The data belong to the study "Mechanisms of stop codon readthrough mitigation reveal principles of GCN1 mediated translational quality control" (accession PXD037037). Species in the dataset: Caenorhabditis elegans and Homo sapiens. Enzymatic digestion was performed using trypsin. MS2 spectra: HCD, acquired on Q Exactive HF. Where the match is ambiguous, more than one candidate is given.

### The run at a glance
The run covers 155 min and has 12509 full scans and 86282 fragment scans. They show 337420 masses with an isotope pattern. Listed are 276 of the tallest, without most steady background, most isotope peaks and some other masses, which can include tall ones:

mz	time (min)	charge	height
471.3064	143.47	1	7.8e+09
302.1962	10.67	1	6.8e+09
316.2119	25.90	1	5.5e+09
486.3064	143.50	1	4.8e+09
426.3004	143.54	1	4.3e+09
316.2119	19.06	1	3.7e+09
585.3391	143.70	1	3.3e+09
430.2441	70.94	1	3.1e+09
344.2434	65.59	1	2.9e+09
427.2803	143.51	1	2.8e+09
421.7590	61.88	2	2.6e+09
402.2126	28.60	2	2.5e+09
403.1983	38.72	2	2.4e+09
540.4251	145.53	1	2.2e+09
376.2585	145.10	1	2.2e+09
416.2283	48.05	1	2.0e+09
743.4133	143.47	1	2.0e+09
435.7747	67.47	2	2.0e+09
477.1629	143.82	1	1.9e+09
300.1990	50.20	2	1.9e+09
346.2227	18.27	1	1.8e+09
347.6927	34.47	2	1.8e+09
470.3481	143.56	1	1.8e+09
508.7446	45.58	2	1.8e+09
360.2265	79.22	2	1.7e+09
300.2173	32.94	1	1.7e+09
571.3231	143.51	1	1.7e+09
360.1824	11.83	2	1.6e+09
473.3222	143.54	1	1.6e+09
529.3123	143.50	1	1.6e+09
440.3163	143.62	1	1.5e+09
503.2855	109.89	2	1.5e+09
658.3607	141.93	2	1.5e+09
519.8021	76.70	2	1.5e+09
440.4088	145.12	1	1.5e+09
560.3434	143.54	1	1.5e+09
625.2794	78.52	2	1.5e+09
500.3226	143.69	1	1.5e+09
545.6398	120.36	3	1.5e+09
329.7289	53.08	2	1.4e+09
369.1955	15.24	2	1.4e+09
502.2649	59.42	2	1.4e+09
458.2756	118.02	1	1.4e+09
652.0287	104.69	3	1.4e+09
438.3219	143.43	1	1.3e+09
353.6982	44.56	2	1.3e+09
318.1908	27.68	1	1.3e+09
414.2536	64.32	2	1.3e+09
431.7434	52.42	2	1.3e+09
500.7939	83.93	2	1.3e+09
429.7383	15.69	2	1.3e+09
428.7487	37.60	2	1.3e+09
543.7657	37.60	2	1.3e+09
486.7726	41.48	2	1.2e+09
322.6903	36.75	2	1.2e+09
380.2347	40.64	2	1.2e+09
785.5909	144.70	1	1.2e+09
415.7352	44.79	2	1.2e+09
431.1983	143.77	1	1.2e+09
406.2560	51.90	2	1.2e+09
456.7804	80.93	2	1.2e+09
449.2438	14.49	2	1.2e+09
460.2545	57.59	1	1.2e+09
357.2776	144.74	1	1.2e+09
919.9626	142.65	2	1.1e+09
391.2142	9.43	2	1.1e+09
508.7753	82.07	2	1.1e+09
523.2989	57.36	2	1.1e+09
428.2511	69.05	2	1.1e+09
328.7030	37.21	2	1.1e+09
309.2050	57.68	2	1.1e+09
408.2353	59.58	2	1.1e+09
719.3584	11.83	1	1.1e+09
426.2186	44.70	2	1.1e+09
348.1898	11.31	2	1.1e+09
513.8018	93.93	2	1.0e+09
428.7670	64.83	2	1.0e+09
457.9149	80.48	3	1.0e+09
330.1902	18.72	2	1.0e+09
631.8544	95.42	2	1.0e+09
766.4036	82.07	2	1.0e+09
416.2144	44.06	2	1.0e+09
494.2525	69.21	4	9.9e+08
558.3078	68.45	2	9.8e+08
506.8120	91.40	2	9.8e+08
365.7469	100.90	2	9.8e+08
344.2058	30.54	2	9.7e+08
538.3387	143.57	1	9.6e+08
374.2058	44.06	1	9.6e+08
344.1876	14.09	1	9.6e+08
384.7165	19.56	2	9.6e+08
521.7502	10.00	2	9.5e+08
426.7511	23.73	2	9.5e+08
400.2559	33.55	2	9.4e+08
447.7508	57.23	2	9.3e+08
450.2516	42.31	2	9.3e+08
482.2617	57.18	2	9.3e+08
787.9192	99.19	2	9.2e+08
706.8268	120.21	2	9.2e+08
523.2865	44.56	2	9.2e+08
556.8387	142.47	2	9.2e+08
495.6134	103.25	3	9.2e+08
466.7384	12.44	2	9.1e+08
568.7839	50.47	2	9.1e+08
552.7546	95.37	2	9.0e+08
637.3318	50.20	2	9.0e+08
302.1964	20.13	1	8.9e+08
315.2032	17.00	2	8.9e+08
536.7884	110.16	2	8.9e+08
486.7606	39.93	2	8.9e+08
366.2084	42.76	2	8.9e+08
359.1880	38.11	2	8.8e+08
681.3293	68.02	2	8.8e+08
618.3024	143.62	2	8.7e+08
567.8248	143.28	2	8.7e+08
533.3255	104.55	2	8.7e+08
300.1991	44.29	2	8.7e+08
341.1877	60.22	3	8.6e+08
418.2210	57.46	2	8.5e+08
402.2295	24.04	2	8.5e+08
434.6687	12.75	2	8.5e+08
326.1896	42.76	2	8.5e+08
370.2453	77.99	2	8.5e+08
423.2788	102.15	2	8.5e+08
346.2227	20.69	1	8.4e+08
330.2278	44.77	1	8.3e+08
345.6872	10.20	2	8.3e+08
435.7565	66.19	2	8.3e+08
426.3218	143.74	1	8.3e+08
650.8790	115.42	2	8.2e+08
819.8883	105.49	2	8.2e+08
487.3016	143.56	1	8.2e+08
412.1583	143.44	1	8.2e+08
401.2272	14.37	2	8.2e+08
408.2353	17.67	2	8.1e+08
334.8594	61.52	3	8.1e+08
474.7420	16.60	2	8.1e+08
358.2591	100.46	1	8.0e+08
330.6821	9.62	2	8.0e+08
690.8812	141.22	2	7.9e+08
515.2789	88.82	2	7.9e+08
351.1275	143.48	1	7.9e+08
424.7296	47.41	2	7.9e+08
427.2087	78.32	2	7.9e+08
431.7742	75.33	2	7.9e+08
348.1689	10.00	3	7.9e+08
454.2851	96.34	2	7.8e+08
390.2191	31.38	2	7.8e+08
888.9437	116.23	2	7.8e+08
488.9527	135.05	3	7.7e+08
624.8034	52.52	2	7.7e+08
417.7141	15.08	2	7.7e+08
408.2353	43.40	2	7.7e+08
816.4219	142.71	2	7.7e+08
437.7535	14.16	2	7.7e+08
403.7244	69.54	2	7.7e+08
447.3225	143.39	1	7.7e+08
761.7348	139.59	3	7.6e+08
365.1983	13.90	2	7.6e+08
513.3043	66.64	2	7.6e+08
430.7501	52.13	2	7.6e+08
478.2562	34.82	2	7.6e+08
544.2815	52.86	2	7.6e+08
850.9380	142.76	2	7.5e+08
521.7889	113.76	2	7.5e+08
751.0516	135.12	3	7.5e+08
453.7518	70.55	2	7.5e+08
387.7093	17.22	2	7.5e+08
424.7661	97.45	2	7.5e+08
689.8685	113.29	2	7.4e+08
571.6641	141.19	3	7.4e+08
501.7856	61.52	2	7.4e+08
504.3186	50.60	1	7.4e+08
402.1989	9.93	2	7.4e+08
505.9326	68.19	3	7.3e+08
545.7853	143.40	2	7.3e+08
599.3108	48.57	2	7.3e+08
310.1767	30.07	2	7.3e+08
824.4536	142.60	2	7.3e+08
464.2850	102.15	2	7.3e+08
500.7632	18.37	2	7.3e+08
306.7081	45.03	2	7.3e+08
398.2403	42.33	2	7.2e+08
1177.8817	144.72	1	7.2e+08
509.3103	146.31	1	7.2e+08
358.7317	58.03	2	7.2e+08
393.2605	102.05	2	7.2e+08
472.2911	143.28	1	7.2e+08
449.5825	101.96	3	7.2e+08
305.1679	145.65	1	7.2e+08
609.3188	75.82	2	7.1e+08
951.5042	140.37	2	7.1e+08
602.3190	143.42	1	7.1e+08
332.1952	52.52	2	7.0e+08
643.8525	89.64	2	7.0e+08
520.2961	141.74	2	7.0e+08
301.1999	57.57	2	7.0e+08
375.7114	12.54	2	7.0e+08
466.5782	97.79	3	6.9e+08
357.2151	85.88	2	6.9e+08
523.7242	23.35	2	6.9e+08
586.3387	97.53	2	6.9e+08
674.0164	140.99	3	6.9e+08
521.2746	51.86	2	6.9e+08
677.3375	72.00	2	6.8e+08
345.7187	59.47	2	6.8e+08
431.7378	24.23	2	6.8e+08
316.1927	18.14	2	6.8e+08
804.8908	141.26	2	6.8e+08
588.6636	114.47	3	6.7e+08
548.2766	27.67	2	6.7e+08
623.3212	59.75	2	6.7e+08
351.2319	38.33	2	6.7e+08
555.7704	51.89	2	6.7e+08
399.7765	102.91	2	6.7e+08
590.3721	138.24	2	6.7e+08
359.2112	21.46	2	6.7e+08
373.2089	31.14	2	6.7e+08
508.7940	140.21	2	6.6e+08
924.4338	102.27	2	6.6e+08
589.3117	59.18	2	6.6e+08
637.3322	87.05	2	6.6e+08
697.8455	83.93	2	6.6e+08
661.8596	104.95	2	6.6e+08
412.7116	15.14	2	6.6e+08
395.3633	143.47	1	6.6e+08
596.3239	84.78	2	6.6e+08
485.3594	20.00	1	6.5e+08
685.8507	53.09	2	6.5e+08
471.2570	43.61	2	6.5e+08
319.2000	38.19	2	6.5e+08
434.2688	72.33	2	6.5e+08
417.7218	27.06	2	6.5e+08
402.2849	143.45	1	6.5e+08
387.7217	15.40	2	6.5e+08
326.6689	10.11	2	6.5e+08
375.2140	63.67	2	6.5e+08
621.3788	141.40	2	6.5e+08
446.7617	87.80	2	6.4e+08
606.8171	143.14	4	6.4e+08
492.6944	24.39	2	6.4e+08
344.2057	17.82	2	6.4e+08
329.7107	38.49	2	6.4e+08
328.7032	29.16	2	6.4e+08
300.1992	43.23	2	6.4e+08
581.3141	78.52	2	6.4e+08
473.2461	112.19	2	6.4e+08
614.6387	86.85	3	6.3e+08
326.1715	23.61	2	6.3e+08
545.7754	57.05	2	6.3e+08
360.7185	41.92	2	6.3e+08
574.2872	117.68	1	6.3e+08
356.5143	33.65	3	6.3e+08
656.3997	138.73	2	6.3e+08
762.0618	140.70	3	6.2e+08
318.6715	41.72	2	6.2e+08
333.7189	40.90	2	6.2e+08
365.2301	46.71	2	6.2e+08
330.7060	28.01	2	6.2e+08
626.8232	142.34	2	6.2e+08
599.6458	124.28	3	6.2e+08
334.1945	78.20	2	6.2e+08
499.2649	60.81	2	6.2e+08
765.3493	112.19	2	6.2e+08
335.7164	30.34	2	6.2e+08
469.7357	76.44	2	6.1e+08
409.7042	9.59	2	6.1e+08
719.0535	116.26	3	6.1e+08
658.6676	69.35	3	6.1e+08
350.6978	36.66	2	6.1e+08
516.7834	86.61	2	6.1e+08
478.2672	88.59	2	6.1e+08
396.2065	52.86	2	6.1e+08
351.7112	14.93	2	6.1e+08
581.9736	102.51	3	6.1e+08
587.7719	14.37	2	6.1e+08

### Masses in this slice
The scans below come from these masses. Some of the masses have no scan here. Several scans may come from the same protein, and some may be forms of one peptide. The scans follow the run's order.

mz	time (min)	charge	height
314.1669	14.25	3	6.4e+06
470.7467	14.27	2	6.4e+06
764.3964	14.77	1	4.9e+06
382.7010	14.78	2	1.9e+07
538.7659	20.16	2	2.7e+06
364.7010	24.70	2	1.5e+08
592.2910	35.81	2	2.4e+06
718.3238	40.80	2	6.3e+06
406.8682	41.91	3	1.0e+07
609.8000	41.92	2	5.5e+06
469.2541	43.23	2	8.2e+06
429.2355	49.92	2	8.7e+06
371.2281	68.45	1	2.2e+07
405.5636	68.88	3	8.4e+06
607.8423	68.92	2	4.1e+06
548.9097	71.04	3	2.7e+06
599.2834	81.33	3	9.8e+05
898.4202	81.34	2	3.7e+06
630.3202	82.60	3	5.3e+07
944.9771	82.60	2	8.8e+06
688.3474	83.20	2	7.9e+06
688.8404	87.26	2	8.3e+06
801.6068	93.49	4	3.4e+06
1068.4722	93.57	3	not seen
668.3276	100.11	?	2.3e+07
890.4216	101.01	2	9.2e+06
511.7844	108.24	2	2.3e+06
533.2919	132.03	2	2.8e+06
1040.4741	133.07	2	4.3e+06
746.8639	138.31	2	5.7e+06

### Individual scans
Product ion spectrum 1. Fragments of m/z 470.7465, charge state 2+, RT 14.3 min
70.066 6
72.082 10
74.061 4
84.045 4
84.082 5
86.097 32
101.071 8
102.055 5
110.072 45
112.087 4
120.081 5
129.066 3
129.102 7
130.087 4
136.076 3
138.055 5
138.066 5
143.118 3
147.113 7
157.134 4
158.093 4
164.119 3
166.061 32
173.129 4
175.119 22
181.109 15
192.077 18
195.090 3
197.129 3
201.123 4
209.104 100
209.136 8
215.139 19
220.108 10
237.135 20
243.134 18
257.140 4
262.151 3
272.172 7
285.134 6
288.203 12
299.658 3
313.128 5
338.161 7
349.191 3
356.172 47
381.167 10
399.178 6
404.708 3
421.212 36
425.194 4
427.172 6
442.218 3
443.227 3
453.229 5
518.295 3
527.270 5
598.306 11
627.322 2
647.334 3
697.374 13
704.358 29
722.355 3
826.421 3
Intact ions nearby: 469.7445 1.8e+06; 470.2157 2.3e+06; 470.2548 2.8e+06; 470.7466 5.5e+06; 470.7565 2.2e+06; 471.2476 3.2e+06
First choice: VHGETELR (prob. 0.99)
Labelled peaks:
- 72.082: Imm-V
- 74.061: Imm-T
- 84.045: Imm-E-H2O
- 86.097: Imm-L/I
- 102.055: Imm-E
- 110.072: Imm-H
- 112.087: Imm-R-NH3
- 158.093: y1-NH3
- 175.119: y1
- 237.135: b2
- 288.203: y2
- 421.212: y7²⁺
- 518.295: y4
- 647.334: y5
- 704.358: y6
Another precursor seems to contribute: LEVAQHSR (2+, m/z 470.25): b2 243.134, y2 262.151, y4 527.270, y5 598.306, y6 697.374, y7 826.421

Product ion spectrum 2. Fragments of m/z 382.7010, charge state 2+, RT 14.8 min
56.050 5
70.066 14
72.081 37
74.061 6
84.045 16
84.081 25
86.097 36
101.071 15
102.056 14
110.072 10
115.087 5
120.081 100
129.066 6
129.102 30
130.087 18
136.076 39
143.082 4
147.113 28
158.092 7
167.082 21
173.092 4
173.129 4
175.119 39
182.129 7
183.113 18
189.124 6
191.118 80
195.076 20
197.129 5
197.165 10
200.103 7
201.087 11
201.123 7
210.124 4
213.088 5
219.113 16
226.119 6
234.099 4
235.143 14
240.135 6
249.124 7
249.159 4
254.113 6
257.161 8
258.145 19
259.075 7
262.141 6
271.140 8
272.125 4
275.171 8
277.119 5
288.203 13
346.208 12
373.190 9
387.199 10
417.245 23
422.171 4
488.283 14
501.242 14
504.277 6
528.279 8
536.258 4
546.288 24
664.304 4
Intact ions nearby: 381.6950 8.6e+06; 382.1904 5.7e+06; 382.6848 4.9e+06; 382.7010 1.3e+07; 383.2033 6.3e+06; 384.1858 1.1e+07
First choice: AFEAAQK (prob. 0.99)
Labelled peaks:
- 84.045: Imm-E-H2O
- 84.081: Imm-K-NH3
- 101.071: Imm-Q
- 102.056: Imm-E
- 120.081: Imm-F
- 129.102: y1-H2O
- 130.087: y1-NH3
- 147.113: y1
- 191.118: a2
- 219.113: b2
- 254.113: int(EAA-H2O)
- 257.161: y2-H2O
- 258.145: y2-NH3
- 271.140: int(AAQ)
- 272.125: int(EAA)
- 275.171: y2
- 346.208: y3
- 417.245: y4
- 528.279: y5-H2O
- 546.288: y5

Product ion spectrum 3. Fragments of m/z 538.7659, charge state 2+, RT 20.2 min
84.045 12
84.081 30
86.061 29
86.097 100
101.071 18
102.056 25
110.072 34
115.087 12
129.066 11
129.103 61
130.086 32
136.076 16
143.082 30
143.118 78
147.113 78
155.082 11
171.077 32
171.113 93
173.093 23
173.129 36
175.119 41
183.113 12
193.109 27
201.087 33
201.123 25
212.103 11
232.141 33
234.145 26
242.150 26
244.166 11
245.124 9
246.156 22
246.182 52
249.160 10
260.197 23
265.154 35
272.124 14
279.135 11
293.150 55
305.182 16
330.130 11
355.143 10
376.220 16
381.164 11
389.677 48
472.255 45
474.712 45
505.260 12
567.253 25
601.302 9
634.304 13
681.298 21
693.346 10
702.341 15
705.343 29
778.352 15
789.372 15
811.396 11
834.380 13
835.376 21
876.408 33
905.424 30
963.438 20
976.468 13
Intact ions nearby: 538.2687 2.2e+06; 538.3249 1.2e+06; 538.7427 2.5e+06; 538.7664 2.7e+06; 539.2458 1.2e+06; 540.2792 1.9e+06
First choice: LSSSTEPEAR (prob. 0.99)
Labelled peaks:
- 84.045: Imm-E-H2O
- 86.097: Imm-L/I
- 102.056: Imm-E
- 173.129: a2
- 175.119: y1
- 183.113: b2-H2O
- 201.123: b2
- 246.156: y2
- 472.255: y4
- 601.302: y5
- 702.341: b7
- 789.372: y7
- 876.408: y8
- 963.438: y9
Another precursor seems to contribute: VAAEAEEAASK (2+, m/z 538.27): y1 147.113, b2 171.113, y2 234.145, b3 242.150, y3 305.182, y4 376.220, y5 505.260, y6 634.304, y7 705.343, y8 834.380, y9 905.424

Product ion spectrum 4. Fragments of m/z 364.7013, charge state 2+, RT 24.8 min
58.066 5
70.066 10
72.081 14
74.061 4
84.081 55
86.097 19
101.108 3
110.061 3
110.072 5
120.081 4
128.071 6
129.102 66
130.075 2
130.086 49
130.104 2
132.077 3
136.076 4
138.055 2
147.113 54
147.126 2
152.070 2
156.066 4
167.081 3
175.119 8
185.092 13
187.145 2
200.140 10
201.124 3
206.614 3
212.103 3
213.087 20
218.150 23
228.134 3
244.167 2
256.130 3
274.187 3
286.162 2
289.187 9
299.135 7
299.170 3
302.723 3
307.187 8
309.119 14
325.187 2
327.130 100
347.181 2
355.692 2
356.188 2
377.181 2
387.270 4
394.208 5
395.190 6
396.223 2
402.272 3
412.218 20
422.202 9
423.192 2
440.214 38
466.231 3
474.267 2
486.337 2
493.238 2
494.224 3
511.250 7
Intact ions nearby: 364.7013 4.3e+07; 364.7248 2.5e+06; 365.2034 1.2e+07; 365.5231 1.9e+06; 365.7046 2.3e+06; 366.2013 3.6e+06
First choice: INPDAAK (prob. 0.30)
Labelled peaks:
- 70.066: Imm-P
- 84.081: Imm-K-NH3
- 86.097: Imm-L/I
- 101.108: Imm-K
- 129.102: y1-H2O
- 130.086: y1-NH3
- 130.104: y1-H2O M+1
- 147.113: y1
- 200.140: a2
- 201.124: y2-NH3
- 218.150: y2
- 228.134: b2
- 289.187: y3
- 325.187: b3
- 327.130: int(NPD)
- 355.692: prec-H2O²⁺
- 356.188: prec-NH3²⁺
- 412.218: a4
- 422.202: b4-H2O
- 423.192: b4-NH3
- 440.214: b4
- 493.238: b5-H2O
- 494.224: b5-NH3
- 511.250: b5

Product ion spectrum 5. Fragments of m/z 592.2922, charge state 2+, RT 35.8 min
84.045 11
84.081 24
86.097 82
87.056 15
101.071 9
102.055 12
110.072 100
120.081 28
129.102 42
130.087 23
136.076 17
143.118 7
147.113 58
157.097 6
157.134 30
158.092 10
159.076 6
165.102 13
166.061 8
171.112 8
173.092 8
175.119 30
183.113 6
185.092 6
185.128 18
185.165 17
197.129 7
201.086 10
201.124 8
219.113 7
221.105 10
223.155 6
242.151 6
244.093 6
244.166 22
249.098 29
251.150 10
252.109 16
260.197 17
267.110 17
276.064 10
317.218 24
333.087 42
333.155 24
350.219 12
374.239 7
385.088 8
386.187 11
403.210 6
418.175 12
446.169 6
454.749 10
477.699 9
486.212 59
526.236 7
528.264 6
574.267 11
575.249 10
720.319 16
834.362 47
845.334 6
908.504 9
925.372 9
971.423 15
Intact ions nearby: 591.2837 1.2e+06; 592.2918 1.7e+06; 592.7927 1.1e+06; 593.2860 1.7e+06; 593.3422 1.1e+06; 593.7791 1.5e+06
First choice: VIHNEGMPMR (prob. 0.98)
Labelled peaks:
- 84.045: Imm-E-H2O
- 86.097: Imm-L/I
- 87.056: Imm-N
- 102.055: Imm-E
- 110.072: Imm-H
- 158.092: y1-NH3
- 175.119: y1
- 185.165: a2
- 350.219: b3
- 386.187: y3-NH3
- 403.210: y3
- 477.699: y8-NH3²⁺
- 486.212: y8²⁺
- 720.319: y6
- 834.362: y7
- 971.423: y8

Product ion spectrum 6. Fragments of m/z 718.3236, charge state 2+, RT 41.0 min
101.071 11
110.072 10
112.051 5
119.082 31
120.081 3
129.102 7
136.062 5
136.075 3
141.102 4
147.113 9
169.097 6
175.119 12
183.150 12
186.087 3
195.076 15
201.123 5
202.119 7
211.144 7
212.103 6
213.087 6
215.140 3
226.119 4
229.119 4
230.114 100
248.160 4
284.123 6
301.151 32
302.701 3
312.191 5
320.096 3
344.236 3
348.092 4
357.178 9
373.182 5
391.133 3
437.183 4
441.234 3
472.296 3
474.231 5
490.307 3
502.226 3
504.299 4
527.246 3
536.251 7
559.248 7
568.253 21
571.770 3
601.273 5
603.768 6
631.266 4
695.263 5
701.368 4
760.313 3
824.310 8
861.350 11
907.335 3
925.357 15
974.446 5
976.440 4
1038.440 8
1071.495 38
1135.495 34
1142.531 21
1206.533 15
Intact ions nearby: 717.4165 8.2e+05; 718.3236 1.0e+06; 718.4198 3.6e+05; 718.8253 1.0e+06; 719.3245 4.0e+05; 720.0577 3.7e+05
First choice: TQAPLTEEEM[+15.9949]RD (prob. 0.99)
Labelled peaks:
- 101.071: Imm-Q
- 141.102: int(AP-CO)
- 169.097: int(AP)
- 183.150: int(PL-CO)
- 202.119: a2
- 211.144: int(PL)
- 212.103: b2-H2O
- 213.087: b2-NH3
- 215.140: int(LT)
- 230.114: b2
- 284.123: b3-NH3
- 301.151: b3
- 312.191: int(PLT)
- 373.182: y3-CH4SO
- 437.183: y3
- 441.234: int(PLTE)
- 502.226: y4-CH4SO
- 536.251: y9-CH4SO²⁺
- 559.248: y9-H2O²⁺
- 568.253: y9²⁺
- 571.770: y10-CH4SO²⁺
- 603.768: y10²⁺
- 631.266: y5-CH4SO
- 695.263: y5
- 760.313: y6-CH4SO
- 824.310: y6
- 925.357: y7
- 974.446: y8-CH4SO
- 1038.440: y8
- 1071.495: y9-CH4SO
- 1135.495: y9
- 1142.531: y10-CH4SO
- 1206.533: y10

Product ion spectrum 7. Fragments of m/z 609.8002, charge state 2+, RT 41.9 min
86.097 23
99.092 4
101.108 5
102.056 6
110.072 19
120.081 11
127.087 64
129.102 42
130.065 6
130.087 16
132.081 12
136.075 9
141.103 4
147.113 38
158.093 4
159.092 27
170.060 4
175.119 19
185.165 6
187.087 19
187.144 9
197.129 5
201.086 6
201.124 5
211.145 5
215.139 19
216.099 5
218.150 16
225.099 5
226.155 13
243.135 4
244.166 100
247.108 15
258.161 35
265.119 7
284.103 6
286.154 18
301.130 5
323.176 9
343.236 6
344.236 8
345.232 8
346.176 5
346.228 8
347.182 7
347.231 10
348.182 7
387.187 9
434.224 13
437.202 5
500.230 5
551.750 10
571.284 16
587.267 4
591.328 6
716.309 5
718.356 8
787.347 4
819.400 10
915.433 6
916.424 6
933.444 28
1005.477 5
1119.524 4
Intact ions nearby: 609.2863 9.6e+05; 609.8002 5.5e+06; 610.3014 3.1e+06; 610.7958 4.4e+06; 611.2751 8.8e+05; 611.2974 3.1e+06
First choice: VWNTFHSEAK (prob. 0.99)
Labelled peaks:
- 101.108: Imm-K
- 102.056: Imm-E
- 110.072: Imm-H
- 120.081: Imm-F
- 129.102: y1-H2O
- 130.087: y1-NH3
- 147.113: y1
- 159.092: Imm-W
- 201.124: y2-NH3
- 218.150: y2
- 258.161: a2
- 286.154: b2
- 434.224: y4
- 551.750: y9-NH3²⁺
- 571.284: y5
- 718.356: y6
- 819.400: y7
- 915.433: y8-H2O
- 916.424: y8-NH3
- 933.444: y8
- 1119.524: y9

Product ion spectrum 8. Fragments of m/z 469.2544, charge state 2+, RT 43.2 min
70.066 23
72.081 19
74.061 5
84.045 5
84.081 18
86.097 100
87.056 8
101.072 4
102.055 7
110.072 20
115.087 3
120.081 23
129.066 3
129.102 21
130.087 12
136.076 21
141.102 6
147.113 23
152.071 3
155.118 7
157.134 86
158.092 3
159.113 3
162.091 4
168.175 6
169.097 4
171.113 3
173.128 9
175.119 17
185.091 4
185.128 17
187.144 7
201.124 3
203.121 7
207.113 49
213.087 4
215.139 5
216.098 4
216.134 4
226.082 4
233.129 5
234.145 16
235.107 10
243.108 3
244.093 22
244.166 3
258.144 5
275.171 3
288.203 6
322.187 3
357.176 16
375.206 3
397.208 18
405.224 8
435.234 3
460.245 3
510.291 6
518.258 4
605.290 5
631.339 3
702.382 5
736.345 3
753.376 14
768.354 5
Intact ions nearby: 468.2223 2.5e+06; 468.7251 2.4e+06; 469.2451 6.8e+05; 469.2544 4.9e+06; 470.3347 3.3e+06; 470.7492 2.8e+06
First choice: AINEIYSK (prob. 0.99)
Labelled peaks:
- 84.045: Imm-E-H2O
- 84.081: Imm-K-NH3
- 86.097: Imm-L/I
- 87.056: Imm-N
- 102.055: Imm-E
- 129.102: y1-H2O
- 130.087: y1-NH3
- 136.076: Imm-Y
- 147.113: y1
- 157.134: a2
- 185.128: b2
- 216.098: int(NE-CO)
- 216.134: y2-H2O
- 226.082: int(NE-H2O)
- 234.145: y2
- 244.093: int(NE)
- 357.176: int(INE)
- 397.208: y3
- 460.245: prec-H2O²⁺
- 510.291: y4
- 736.345: y6-NH3
- 753.376: y6

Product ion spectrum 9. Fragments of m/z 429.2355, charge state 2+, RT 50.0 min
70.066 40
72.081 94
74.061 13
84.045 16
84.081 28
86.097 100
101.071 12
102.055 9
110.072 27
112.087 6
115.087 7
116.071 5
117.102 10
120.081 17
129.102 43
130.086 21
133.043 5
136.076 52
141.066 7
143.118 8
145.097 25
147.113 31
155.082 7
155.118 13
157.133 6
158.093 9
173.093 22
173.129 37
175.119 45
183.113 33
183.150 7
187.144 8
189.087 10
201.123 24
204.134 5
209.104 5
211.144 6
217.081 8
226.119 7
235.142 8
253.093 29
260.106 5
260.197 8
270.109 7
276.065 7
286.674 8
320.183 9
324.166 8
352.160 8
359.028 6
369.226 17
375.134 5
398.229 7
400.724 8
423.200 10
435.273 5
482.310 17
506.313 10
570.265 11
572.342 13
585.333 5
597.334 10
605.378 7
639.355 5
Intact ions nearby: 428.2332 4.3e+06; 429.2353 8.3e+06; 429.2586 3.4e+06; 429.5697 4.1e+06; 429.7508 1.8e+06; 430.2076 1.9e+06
First choice: HDVAFIR (prob. 0.98)
Labelled peaks:
- 72.081: Imm-V
- 86.097: Imm-L/I
- 110.072: Imm-H
- 112.087: Imm-R-NH3
- 120.081: Imm-F
- 158.093: y1-NH3
- 175.119: y1
- 253.093: b2
- 324.166: a3
- 352.160: b3
- 423.200: b4
- 435.273: y3
- 506.313: y4
- 570.265: b5
- 605.378: y5

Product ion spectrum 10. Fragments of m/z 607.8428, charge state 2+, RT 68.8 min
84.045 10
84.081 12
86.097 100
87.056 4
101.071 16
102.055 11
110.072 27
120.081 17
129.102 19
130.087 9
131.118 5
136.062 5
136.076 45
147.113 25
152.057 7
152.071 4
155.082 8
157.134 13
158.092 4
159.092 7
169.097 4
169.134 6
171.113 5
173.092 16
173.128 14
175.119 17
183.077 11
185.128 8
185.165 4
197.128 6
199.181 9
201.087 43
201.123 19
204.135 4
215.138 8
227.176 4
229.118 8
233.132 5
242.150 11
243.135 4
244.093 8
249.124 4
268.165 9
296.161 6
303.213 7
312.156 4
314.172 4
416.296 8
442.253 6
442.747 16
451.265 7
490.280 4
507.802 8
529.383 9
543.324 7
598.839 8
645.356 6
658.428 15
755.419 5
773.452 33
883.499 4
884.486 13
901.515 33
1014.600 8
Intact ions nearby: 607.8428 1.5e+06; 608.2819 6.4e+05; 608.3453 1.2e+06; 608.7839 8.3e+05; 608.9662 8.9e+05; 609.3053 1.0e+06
First choice: EAIQDEILRK (prob. 0.99)
Labelled peaks:
- 84.045: Imm-E-H2O
- 84.081: Imm-K-NH3
- 86.097: Imm-L/I
- 101.071: Imm-Q
- 102.055: a1
- 129.102: y1-H2O
- 130.087: y1-NH3
- 147.113: y1
- 157.134: int(AI-CO)
- 173.092: a2
- 183.077: b2-H2O
- 185.128: int(AI)
- 199.181: int(IL-CO)
- 201.087: b2
- 215.138: int(EI-CO)
- 227.176: int(IL)
- 242.150: int(IQ)
- 243.135: int(EI)
- 244.093: int(QD)
- 296.161: b3-H2O
- 303.213: y2
- 314.172: b3
- 416.296: y3
- 442.253: y7-H2O²⁺
- 442.747: y7-NH3²⁺
- 451.265: y7²⁺
- 507.802: y8²⁺
- 529.383: y4
- 543.324: y9²⁺
- 598.839: prec-H2O²⁺
- 658.428: y5
- 773.452: y6
- 883.499: y7-H2O
- 884.486: y7-NH3
- 901.515: y7
- 1014.600: y8

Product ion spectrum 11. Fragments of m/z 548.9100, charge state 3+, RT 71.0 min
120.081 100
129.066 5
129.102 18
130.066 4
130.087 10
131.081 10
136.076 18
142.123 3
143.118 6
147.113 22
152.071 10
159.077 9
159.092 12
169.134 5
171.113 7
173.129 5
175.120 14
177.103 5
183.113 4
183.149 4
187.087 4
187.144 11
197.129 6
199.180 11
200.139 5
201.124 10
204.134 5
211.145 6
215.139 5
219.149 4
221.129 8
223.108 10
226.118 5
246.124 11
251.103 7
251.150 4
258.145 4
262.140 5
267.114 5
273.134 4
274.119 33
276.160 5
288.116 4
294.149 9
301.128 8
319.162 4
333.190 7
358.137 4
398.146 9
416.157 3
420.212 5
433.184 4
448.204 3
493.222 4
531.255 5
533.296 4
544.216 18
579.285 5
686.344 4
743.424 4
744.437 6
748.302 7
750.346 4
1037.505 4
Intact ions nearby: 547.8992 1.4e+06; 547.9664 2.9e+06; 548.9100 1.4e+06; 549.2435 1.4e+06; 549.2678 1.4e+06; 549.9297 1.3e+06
First choice: HYDQFGFNDQVM[+15.9949]K (prob. 0.99)
Labelled peaks:
- 120.081: Imm-F
- 129.102: y1-H2O
- 130.087: y1-NH3
- 136.076: Imm-Y
- 147.113: y1
- 273.134: a2
- 294.149: y2
- 301.128: b2
- 358.137: int(NDQ)
- 398.146: b3-H2O
- 416.157: b3
- 544.216: b4
- 686.344: y6-CH4SO
- 748.302: b6
- 750.346: y6
- 1037.505: y9-CH4SO

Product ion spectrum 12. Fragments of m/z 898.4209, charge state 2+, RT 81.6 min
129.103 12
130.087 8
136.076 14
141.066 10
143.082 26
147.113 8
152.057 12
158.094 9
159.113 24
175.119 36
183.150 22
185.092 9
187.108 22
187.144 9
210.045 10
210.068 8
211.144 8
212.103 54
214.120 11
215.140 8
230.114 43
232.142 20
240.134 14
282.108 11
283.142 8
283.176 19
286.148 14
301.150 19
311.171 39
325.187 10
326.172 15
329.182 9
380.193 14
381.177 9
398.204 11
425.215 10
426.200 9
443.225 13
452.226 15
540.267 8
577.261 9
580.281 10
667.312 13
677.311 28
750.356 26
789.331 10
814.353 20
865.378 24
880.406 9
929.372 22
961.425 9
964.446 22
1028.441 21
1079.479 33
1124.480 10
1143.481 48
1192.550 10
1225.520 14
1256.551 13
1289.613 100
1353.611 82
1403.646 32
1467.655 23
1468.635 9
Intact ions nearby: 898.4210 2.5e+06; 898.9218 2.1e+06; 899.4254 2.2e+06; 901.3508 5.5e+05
First choice: AASVNPIDVDM[+15.9949]SQGYGR (prob. 0.99)
Labelled peaks:
- 136.076: Imm-Y
- 143.082: b2
- 158.094: y1-NH3
- 159.113: int(SV-CO)
- 175.119: y1
- 183.150: int(PI-CO)
- 187.108: int(SV)
- 211.144: int(PI)
- 212.103: b3-H2O
- 214.120: int(VN)
- 230.114: b3
- 232.142: y2
- 283.142: int(SVN-H2O)
- 301.150: int(SVN)
- 311.171: b4-H2O
- 325.187: int(NPI)
- 326.172: int(PID)
- 329.182: b4
- 398.204: int(SVNP)
- 425.215: b5-H2O
- 426.200: b5-NH3
- 443.225: b5
- 452.226: y4
- 540.267: int(PIDVD)
- 580.281: y5
- 667.312: y6
- 677.311: y12²⁺
- 750.356: y7-CH4SO
- 814.353: y7
- 865.378: y8-CH4SO
- 929.372: y8
- 964.446: y9-CH4SO
- 1028.441: y9
- 1079.479: y10-CH4SO
- 1143.481: y10
- 1256.551: y11
- 1289.613: y12-CH4SO
- 1353.611: y12
- 1467.655: y13

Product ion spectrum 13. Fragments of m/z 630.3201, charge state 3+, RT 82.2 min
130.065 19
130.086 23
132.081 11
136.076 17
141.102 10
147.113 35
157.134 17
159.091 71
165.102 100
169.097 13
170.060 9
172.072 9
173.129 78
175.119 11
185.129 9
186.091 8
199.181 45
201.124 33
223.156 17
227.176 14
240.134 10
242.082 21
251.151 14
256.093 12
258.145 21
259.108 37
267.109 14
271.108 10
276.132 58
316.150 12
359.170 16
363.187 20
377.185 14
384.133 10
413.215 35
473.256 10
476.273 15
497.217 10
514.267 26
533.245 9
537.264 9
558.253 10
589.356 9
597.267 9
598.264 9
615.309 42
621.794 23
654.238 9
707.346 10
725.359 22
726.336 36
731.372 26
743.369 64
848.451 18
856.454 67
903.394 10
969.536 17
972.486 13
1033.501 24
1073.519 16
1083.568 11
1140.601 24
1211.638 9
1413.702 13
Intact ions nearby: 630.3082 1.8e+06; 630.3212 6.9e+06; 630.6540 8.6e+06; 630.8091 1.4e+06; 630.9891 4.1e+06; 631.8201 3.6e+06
First choice: FQTVDSAGNLIQTTHEK (prob. 0.99)
Labelled peaks:
- 130.086: y1-NH3
- 147.113: y1
- 172.072: int(GN)
- 173.129: int(TV-CO)
- 199.181: int(LI-CO)
- 201.124: int(TV)
- 227.176: int(LI)
- 258.145: y2-H2O
- 259.108: b2-NH3
- 267.109: int(HE)
- 276.132: b2
- 316.150: int(TVD)
- 359.170: b3-H2O
- 363.187: y6-H2O²⁺
- 377.185: b3
- 413.215: y3
- 476.273: y8-H2O²⁺
- 514.267: y4
- 615.309: y5
- 707.346: y13²⁺
- 725.359: y6-H2O
- 726.336: y6-NH3
- 743.369: y6
- 856.454: y7
- 903.394: b9-NH3
- 969.536: y8
- 1033.501: b10
- 1083.568: y9
- 1140.601: y10
- 1211.638: y11
- 1413.702: y13

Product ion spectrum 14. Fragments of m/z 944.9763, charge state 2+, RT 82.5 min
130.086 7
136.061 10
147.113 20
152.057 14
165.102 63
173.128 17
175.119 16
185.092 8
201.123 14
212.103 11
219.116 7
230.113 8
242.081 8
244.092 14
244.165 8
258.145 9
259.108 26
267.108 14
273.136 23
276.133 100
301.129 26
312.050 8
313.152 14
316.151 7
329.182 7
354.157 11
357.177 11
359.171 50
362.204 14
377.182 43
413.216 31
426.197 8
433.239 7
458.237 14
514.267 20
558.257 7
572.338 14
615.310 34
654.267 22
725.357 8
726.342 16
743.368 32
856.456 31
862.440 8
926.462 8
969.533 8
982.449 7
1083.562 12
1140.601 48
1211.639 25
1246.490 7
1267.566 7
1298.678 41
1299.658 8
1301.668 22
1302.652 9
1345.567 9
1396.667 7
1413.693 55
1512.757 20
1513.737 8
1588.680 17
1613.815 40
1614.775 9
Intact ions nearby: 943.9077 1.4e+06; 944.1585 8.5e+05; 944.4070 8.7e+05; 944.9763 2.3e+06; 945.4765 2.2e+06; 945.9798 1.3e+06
Same neutral mass as scan 13, in a different charge state and at about the same time. Recurring here: scan 13's y5, y6, y7, y8, y9, y10, y11 and y13.
First choice: FQTVDSAGNLIQTTHEK (prob. 0.99)
Labelled peaks:
- 130.086: y1-NH3
- 147.113: y1
- 173.128: int(TV-CO)
- 201.123: int(TV)
- 212.103: int(QT-H2O)
- 230.113: int(QT)
- 258.145: y2-H2O
- 259.108: b2-NH3
- 267.108: int(HE)
- 276.133: b2
- 316.151: int(TVD)
- 329.182: int(QTV)
- 359.171: b3-H2O
- 377.182: b3
- 413.216: y3
- 458.237: b4-H2O
- 514.267: y4
- 615.310: y5
- 725.357: y6-H2O
- 726.342: y6-NH3
- 743.368: y6
- 856.456: y7
- 862.440: y16-H2O²⁺
- 969.533: y8
- 1083.562: y9
- 1140.601: y10
- 1211.639: y11
- 1298.678: y12
- 1396.667: y13-NH3
- 1413.693: y13
- 1512.757: y14
- 1613.815: b15

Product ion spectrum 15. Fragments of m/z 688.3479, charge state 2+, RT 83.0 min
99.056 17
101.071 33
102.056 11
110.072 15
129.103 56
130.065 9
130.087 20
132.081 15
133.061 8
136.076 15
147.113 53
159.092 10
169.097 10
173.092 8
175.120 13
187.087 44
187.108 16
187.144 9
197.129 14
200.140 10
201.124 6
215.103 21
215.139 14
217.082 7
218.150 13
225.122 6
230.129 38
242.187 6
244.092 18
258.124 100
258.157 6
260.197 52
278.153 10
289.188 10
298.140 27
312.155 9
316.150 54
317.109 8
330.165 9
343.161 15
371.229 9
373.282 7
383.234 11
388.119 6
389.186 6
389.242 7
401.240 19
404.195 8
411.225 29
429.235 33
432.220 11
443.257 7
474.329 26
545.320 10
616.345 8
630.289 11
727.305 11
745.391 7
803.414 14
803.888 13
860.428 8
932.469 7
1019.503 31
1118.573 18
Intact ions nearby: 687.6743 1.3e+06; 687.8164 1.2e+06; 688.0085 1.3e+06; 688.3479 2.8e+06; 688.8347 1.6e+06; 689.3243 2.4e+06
First choice: AWVSENGSGVELK (prob. 0.99)
Labelled peaks:
- 102.056: Imm-E
- 129.103: y1-H2O
- 130.087: y1-NH3
- 147.113: y1
- 159.092: Imm-W
- 230.129: a2
- 242.187: y2-H2O
- 258.124: b2
- 260.197: y2
- 298.140: int(VSE-H2O)
- 316.150: int(VSE)
- 371.229: y3-H2O
- 389.242: y3
- 727.305: b7-NH3
- 932.469: y9
- 1019.503: y10
- 1118.573: y11

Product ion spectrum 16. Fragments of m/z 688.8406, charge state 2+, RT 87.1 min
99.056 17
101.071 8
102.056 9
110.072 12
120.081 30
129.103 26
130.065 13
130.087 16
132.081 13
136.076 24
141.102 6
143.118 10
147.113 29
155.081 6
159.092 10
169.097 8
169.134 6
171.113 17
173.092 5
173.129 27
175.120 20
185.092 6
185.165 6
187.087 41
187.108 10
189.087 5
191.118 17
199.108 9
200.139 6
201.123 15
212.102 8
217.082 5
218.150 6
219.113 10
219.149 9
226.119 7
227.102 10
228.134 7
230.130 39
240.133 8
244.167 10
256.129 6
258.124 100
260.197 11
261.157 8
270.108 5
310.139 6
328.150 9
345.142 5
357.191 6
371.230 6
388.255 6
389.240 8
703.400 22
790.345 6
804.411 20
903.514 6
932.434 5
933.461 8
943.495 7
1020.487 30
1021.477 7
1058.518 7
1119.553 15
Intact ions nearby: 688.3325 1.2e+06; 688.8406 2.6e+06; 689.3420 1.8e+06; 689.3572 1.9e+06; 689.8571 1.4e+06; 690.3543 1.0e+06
Compared with scan 15, the neutral mass is about 0.99 Da heavier. Shared peaks include that scan's b2, y1, y2 and y3. Shifted by that mass: that scan's y9 to 933.461, y10 to 1020.487, y11 to 1119.553.
First choice: AWVSEN[+0.9840]GSGVELK (prob. 0.90)
Labelled peaks:
- 102.056: Imm-E
- 129.103: y1-H2O
- 130.087: y1-NH3
- 147.113: y1
- 159.092: Imm-W
- 230.130: a2
- 258.124: b2
- 260.197: y2
- 357.191: b3
- 371.230: y3-H2O
- 389.240: y3
- 804.411: y8
- 933.461: y9
- 1020.487: y10
- 1119.553: y11

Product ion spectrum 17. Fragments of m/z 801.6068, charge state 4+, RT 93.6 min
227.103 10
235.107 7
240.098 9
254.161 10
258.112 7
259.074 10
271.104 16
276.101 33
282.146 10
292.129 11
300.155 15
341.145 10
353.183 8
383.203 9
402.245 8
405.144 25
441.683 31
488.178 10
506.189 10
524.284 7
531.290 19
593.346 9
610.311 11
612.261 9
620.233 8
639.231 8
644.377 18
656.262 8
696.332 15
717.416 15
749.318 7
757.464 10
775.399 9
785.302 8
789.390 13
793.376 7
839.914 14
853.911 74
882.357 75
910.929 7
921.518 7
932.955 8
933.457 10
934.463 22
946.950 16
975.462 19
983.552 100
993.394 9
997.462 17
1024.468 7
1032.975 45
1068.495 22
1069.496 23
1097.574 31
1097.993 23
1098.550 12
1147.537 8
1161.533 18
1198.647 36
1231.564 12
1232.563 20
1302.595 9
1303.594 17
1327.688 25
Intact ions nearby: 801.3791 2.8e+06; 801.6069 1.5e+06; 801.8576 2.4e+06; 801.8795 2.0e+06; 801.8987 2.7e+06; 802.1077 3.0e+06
First choice: RPEPLPEDERPGGFEWGDEQPEQEQHD (prob. 0.99)
Labelled peaks:
- 254.161: b2
- 271.104: y2
- 383.203: b3
- 441.683: y7²⁺
- 488.178: int(EWGD)
- 593.346: b5
- 610.311: b10²⁺
- 612.261: int(PEQEQ)
- 639.231: y5-NH3
- 656.262: y5
- 749.318: int(PEQEQH)
- 785.302: y6
- 789.390: b14²⁺
- 853.911: b15²⁺
- 882.357: y7
- 934.463: b8
- 946.950: b16²⁺
- 975.462: b17²⁺
- 993.394: y8-NH3
- 1024.468: b18-NH3²⁺
- 1032.975: b18²⁺
- 1161.533: b20²⁺

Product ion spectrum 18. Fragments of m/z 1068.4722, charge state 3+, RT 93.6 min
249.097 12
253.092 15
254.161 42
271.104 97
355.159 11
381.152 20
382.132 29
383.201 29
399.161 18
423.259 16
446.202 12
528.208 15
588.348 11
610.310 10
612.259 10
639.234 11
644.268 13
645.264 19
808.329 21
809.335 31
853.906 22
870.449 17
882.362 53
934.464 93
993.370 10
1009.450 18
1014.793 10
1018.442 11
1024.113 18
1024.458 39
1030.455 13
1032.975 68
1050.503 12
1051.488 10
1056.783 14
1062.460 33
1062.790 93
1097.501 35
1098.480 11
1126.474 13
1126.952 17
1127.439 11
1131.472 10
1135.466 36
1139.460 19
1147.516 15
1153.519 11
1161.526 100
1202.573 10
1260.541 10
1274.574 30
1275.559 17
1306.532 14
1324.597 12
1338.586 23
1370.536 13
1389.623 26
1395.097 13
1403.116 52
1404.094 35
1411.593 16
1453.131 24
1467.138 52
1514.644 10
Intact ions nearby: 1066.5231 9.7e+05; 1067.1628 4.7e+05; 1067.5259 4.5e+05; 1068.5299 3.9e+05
The same neutral mass as scan 17, in a different charge state and at about the same time. Recurring here: that scan's b3, b8, b10²⁺, b15²⁺, b18²⁺, b20²⁺, y2 and y7.
First choice: RPEPLPEDERPGGFEWGDEQPEQEQHD (prob. 0.90)
Labelled peaks:
- 253.092: y2-H2O
- 254.161: b2
- 271.104: y2
- 355.159: int(EQP)
- 381.152: y3-H2O
- 382.132: y3-NH3
- 383.201: b3
- 399.161: y3
- 528.208: y4
- 610.310: b10²⁺
- 612.259: int(PEQEQ)
- 639.234: y5-NH3
- 853.906: b15²⁺
- 882.362: y7
- 934.464: b8
- 1024.458: b18-NH3²⁺
- 1032.975: b18²⁺
- 1062.460: prec-H2O³⁺
- 1062.790: prec-NH3³⁺
- 1097.501: b19²⁺
- 1126.474: y19-H2O²⁺
- 1126.952: y19-NH3²⁺
- 1135.466: y19²⁺
- 1139.460: y9
- 1161.526: b20²⁺
- 1202.573: b10-NH3
- 1274.574: b22²⁺
- 1338.586: b23²⁺
- 1403.116: b24²⁺
- 1467.138: b25²⁺

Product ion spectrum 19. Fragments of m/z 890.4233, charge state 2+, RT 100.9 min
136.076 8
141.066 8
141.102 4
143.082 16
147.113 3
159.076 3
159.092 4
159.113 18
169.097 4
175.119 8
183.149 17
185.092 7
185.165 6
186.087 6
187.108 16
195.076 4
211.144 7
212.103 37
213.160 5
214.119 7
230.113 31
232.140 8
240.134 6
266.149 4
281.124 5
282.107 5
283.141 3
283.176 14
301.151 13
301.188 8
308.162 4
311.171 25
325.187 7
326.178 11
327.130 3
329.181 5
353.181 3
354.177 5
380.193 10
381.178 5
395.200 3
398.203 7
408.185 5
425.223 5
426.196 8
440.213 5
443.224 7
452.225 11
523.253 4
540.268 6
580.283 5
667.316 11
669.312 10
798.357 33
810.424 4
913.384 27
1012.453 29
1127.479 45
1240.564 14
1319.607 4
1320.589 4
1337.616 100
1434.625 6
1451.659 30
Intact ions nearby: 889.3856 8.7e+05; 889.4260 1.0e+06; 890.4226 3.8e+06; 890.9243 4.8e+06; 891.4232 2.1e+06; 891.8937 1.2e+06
Relative to scan 12, this peptide measures about 16.00 Da lighter. Shared peaks include that scan's b3, b4, b5, y1, y2, y4, y5 and y6. Shifted by that mass: scan 12's y7 to 798.357, y8 to 913.384, y9 to 1012.453, y10 to 1127.479, y11 to 1240.564.
First choice: AASVNPIDVDMSQGYGR (prob. 0.99)
Labelled peaks:
- 136.076: Imm-Y
- 141.066: int(AS-H2O)
- 143.082: b2
- 159.076: int(AS)
- 159.113: int(SV-CO)
- 169.097: int(SV-H2O)
- 175.119: y1
- 183.149: int(PI-CO)
- 186.087: int(QG)
- 187.108: int(SV)
- 211.144: int(PI)
- 212.103: b3-H2O
- 214.119: int(VN)
- 230.113: b3
- 232.140: y2
- 283.141: int(SVN-H2O)
- 301.151: int(SVN)
- 301.188: a4
- 311.171: b4-H2O
- 325.187: int(NPI)
- 329.181: b4
- 395.200: y3
- 398.203: int(SVNP)
- 426.196: b5-NH3
- 440.213: int(NPID)
- 443.224: b5
- 452.225: y4
- 523.253: b6-NH3
- 540.268: int(PIDVD)
- 580.283: y5
- 667.316: y6
- 669.312: y12²⁺
- 798.357: y7
- 913.384: y8
- 1012.453: y9
- 1127.479: y10
- 1240.564: y11
- 1319.607: y12-H2O
- 1320.589: y12-NH3
- 1337.616: y12
- 1434.625: y13-NH3
- 1451.659: y13

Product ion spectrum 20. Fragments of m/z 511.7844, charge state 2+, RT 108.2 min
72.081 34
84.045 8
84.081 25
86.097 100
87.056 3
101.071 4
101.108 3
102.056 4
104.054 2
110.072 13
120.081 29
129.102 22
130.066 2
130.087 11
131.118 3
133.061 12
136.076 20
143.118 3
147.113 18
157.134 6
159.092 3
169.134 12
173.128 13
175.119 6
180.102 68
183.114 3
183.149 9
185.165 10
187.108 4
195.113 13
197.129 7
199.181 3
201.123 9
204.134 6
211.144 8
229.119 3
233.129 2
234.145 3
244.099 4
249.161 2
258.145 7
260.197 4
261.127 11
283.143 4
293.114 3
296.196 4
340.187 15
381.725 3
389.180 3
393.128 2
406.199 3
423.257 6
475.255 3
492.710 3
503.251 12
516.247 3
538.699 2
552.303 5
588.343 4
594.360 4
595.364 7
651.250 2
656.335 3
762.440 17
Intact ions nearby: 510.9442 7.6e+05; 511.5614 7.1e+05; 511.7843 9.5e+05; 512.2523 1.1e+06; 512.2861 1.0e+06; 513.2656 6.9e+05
First choice: LM[+15.9949]PLEYLK (prob. 0.99)
Labelled peaks:
- 84.045: Imm-E-H2O
- 84.081: Imm-K-NH3
- 86.097: Imm-L/I
- 101.108: Imm-K
- 102.056: Imm-E
- 104.054: Imm-M
- 129.102: y1-H2O
- 130.087: y1-NH3
- 136.076: Imm-Y
- 147.113: y1
- 197.129: b2-CH4SO
- 233.129: a2
- 260.197: y2
- 261.127: b2
- 340.187: int(PLE)
- 381.725: y6²⁺
- 406.199: int(LEY)
- 423.257: y3
- 503.251: int(PLEY)
- 552.303: y4
- 762.440: y6

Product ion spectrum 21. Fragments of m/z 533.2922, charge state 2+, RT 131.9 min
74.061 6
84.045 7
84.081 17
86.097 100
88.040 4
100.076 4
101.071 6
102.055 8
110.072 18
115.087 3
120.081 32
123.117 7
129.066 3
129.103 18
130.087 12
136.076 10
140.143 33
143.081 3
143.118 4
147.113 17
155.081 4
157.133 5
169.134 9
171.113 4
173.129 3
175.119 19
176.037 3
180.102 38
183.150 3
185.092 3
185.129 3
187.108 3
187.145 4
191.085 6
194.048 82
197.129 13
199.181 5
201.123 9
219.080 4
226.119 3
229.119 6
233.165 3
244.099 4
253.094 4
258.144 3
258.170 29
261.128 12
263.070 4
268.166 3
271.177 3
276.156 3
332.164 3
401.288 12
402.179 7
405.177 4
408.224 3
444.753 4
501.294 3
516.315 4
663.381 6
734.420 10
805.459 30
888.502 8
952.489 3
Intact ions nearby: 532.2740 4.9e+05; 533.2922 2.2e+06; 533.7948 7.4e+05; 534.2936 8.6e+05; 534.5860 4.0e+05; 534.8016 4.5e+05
First choice: IM[+15.9949]AAFDIIR (prob. 0.99)
Labelled peaks:
- 86.097: Imm-L/I
- 88.040: Imm-D
- 120.081: Imm-F
- 175.119: y1
- 197.129: b2-CH4SO
- 261.128: b2
- 268.166: b3-CH4SO
- 271.177: y2-NH3
- 332.164: b3
- 401.288: y3
- 405.177: int(AAFD)
- 501.294: prec-CH4SO²⁺
- 516.315: y4
- 663.381: y5
- 734.420: y6
- 805.459: y7
- 952.489: y8

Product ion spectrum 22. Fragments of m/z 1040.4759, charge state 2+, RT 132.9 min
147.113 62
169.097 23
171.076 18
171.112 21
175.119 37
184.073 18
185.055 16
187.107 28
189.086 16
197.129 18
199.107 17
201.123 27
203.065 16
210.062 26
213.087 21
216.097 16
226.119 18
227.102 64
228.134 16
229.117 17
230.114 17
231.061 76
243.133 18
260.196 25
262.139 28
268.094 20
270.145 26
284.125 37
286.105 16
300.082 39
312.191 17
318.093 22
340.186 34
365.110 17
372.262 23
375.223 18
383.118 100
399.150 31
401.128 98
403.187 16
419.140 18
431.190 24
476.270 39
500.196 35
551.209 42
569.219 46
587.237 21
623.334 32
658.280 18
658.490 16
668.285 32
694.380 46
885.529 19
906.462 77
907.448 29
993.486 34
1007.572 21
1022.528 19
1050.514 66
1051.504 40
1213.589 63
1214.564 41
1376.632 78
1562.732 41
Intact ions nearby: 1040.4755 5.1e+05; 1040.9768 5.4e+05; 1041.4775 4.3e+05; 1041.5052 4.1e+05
First choice: DDSTVSVYYGSPDAFTLDK (prob. 0.99)
Labelled peaks:
- 147.113: y1
- 169.097: int(VS-H2O)
- 171.076: int(ST-H2O)
- 187.107: int(VS)
- 189.086: int(ST)
- 201.123: int(TV)
- 203.065: a2
- 213.087: int(PD)
- 229.117: int(LD)
- 231.061: b2
- 262.139: y2
- 284.125: int(PDA)
- 300.082: b3-H2O
- 318.093: b3
- 375.223: y3
- 401.128: b4-H2O
- 419.140: b4
- 431.190: int(PDAF)
- 476.270: y4
- 500.196: b5-H2O
- 623.334: y5
- 694.380: y6
- 906.462: y8
- 993.486: y9
- 1050.514: y10
- 1376.632: y12
- 1562.732: y14

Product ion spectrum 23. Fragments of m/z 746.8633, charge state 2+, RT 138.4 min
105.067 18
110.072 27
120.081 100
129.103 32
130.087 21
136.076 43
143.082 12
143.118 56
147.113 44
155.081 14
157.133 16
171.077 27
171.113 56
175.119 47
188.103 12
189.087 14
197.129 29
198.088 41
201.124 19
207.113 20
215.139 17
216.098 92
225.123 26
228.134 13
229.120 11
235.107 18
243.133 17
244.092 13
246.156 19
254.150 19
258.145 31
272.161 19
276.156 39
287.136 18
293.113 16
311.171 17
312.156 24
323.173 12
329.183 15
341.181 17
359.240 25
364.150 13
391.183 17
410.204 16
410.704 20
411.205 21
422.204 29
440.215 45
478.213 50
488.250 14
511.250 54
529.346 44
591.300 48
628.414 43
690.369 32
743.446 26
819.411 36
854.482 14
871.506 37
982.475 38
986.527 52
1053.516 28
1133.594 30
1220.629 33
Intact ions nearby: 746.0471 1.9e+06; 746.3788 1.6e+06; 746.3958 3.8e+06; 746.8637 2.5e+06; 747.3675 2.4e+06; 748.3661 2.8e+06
First choice: [-17.0265]-QISQAYEVLSDEK (prob. 0.99)
Labelled peaks:
- 129.103: y1-H2O
- 130.087: y1-NH3
- 136.076: Imm-Y
- 147.113: y1
- 197.129: a2
- 207.113: b2-H2O
- 225.123: b2
- 258.145: y2-H2O
- 276.156: y2
- 287.136: int(SQA)
- 311.171: int(ISQ-H2O)
- 312.156: b3
- 329.183: int(ISQ)
- 364.150: int(AYE)
- 391.183: y3
- 422.204: b4-H2O
- 440.215: b4
- 478.213: y4
- 511.250: b5
- 591.300: y5
- 690.369: y6
- 819.411: y7
- 982.475: y8
- 1053.516: y9

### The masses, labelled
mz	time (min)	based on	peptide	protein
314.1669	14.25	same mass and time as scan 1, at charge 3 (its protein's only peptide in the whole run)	VHGETELR	LITAF domain-containing protein (Q56VY4) (rests on one peptide)
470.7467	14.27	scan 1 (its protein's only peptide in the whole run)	VHGETELR	LITAF domain-containing protein (Q56VY4) (rests on one peptide)
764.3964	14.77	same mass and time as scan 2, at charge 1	AFEAAQK	NADP-dependent oxidoreductase domain-containing protein (Q9NAI5)
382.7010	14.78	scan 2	AFEAAQK	NADP-dependent oxidoreductase domain-containing protein (Q9NAI5)
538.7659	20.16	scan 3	LSSSTEPEAR	pod-2
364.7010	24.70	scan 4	INPDAAK (only a guess)	dnj-12, if the peptide is right
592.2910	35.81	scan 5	VIHNEGMPMR	dnj-12
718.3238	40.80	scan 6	TQAPLTEEEM[+15.9949]RD	eif-3.B
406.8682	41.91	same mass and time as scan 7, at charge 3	VWNTFHSEAK	NADP-dependent oxidoreductase domain-containing protein (Q9NAI5)
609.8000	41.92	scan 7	VWNTFHSEAK	NADP-dependent oxidoreductase domain-containing protein (Q9NAI5)
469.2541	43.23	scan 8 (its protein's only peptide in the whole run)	AINEIYSK	mrrf-1 (rests on one peptide)
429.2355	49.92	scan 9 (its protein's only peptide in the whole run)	HDVAFIR	frm-10 (rests on one peptide)
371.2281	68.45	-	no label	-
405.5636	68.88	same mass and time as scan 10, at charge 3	EAIQDEILRK	csr-1
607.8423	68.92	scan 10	EAIQDEILRK	csr-1
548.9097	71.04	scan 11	HYDQFGFNDQVM[+15.9949]K	csr-1
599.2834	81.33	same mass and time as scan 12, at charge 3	AASVNPIDVDM[+15.9949]SQGYGR	rad-8
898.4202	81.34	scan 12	AASVNPIDVDM[+15.9949]SQGYGR	rad-8
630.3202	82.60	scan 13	FQTVDSAGNLIQTTHEK	mbug-1
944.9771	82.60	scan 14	FQTVDSAGNLIQTTHEK	mbug-1
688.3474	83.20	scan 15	AWVSENGSGVELK	rad-8
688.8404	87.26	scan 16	AWVSEN[+0.9840]GSGVELK	rad-8
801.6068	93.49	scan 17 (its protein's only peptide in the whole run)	RPEPLPEDERPGGFEWGDEQPEQEQHD	der-2 (rests on one peptide)
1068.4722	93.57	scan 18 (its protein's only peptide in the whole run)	RPEPLPEDERPGGFEWGDEQPEQEQHD	der-2 (rests on one peptide)
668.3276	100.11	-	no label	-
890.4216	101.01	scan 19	AASVNPIDVDMSQGYGR	rad-8
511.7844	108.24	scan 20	LM[+15.9949]PLEYLK	csr-1
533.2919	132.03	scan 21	IM[+15.9949]AAFDIIR	eif-3.B
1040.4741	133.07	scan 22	DDSTVSVYYGSPDAFTLDK	mbug-1
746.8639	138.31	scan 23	[-17.0265]-QISQAYEVLSDEK	dnj-12

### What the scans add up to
- Scans 2 and 7: 2 peptides of NADP-dependent oxidoreductase domain-containing protein (CELE_Y39G8B.1, Q9NAI5). These scans cover residues 79-88 and 144-150 of its 316 residues.
- Scans 5 and 23: 2 peptides of DNaJ domain (Prokaryotic heat shock protein) (dnj-12, O45502). These scans cover residues 47-59 and 304-313 of its 402 residues. Scan 4 may belong here too.
- Scans 6 and 21: 2 peptides of Eukaryotic translation initiation factor 3 subunit B (eif-3.B, Q9XWI6). These scans cover residues 660-668 and 714-725 of its 725 residues.
- Scans 10, 11 and 20: 3 peptides of Piwi domain-containing protein (csr-1, H2KZD5). These scans cover residues 488-495, 529-541 and 811-820 of its 1030 residues.
- Scans 12, 15, 16 and 19: 2 peptides of Reticulon-4-interacting protein 1, mitochondrial (rad-8, Q4W4Z2). These scans cover residues 20-32 and 51-67 of its 366 residues.
- Scans 13, 14 and 22: 2 peptides of CUB-like domain-containing protein (mbug-1, G5EC22). These scans cover residues 86-102 and 288-306 of its 341 residues.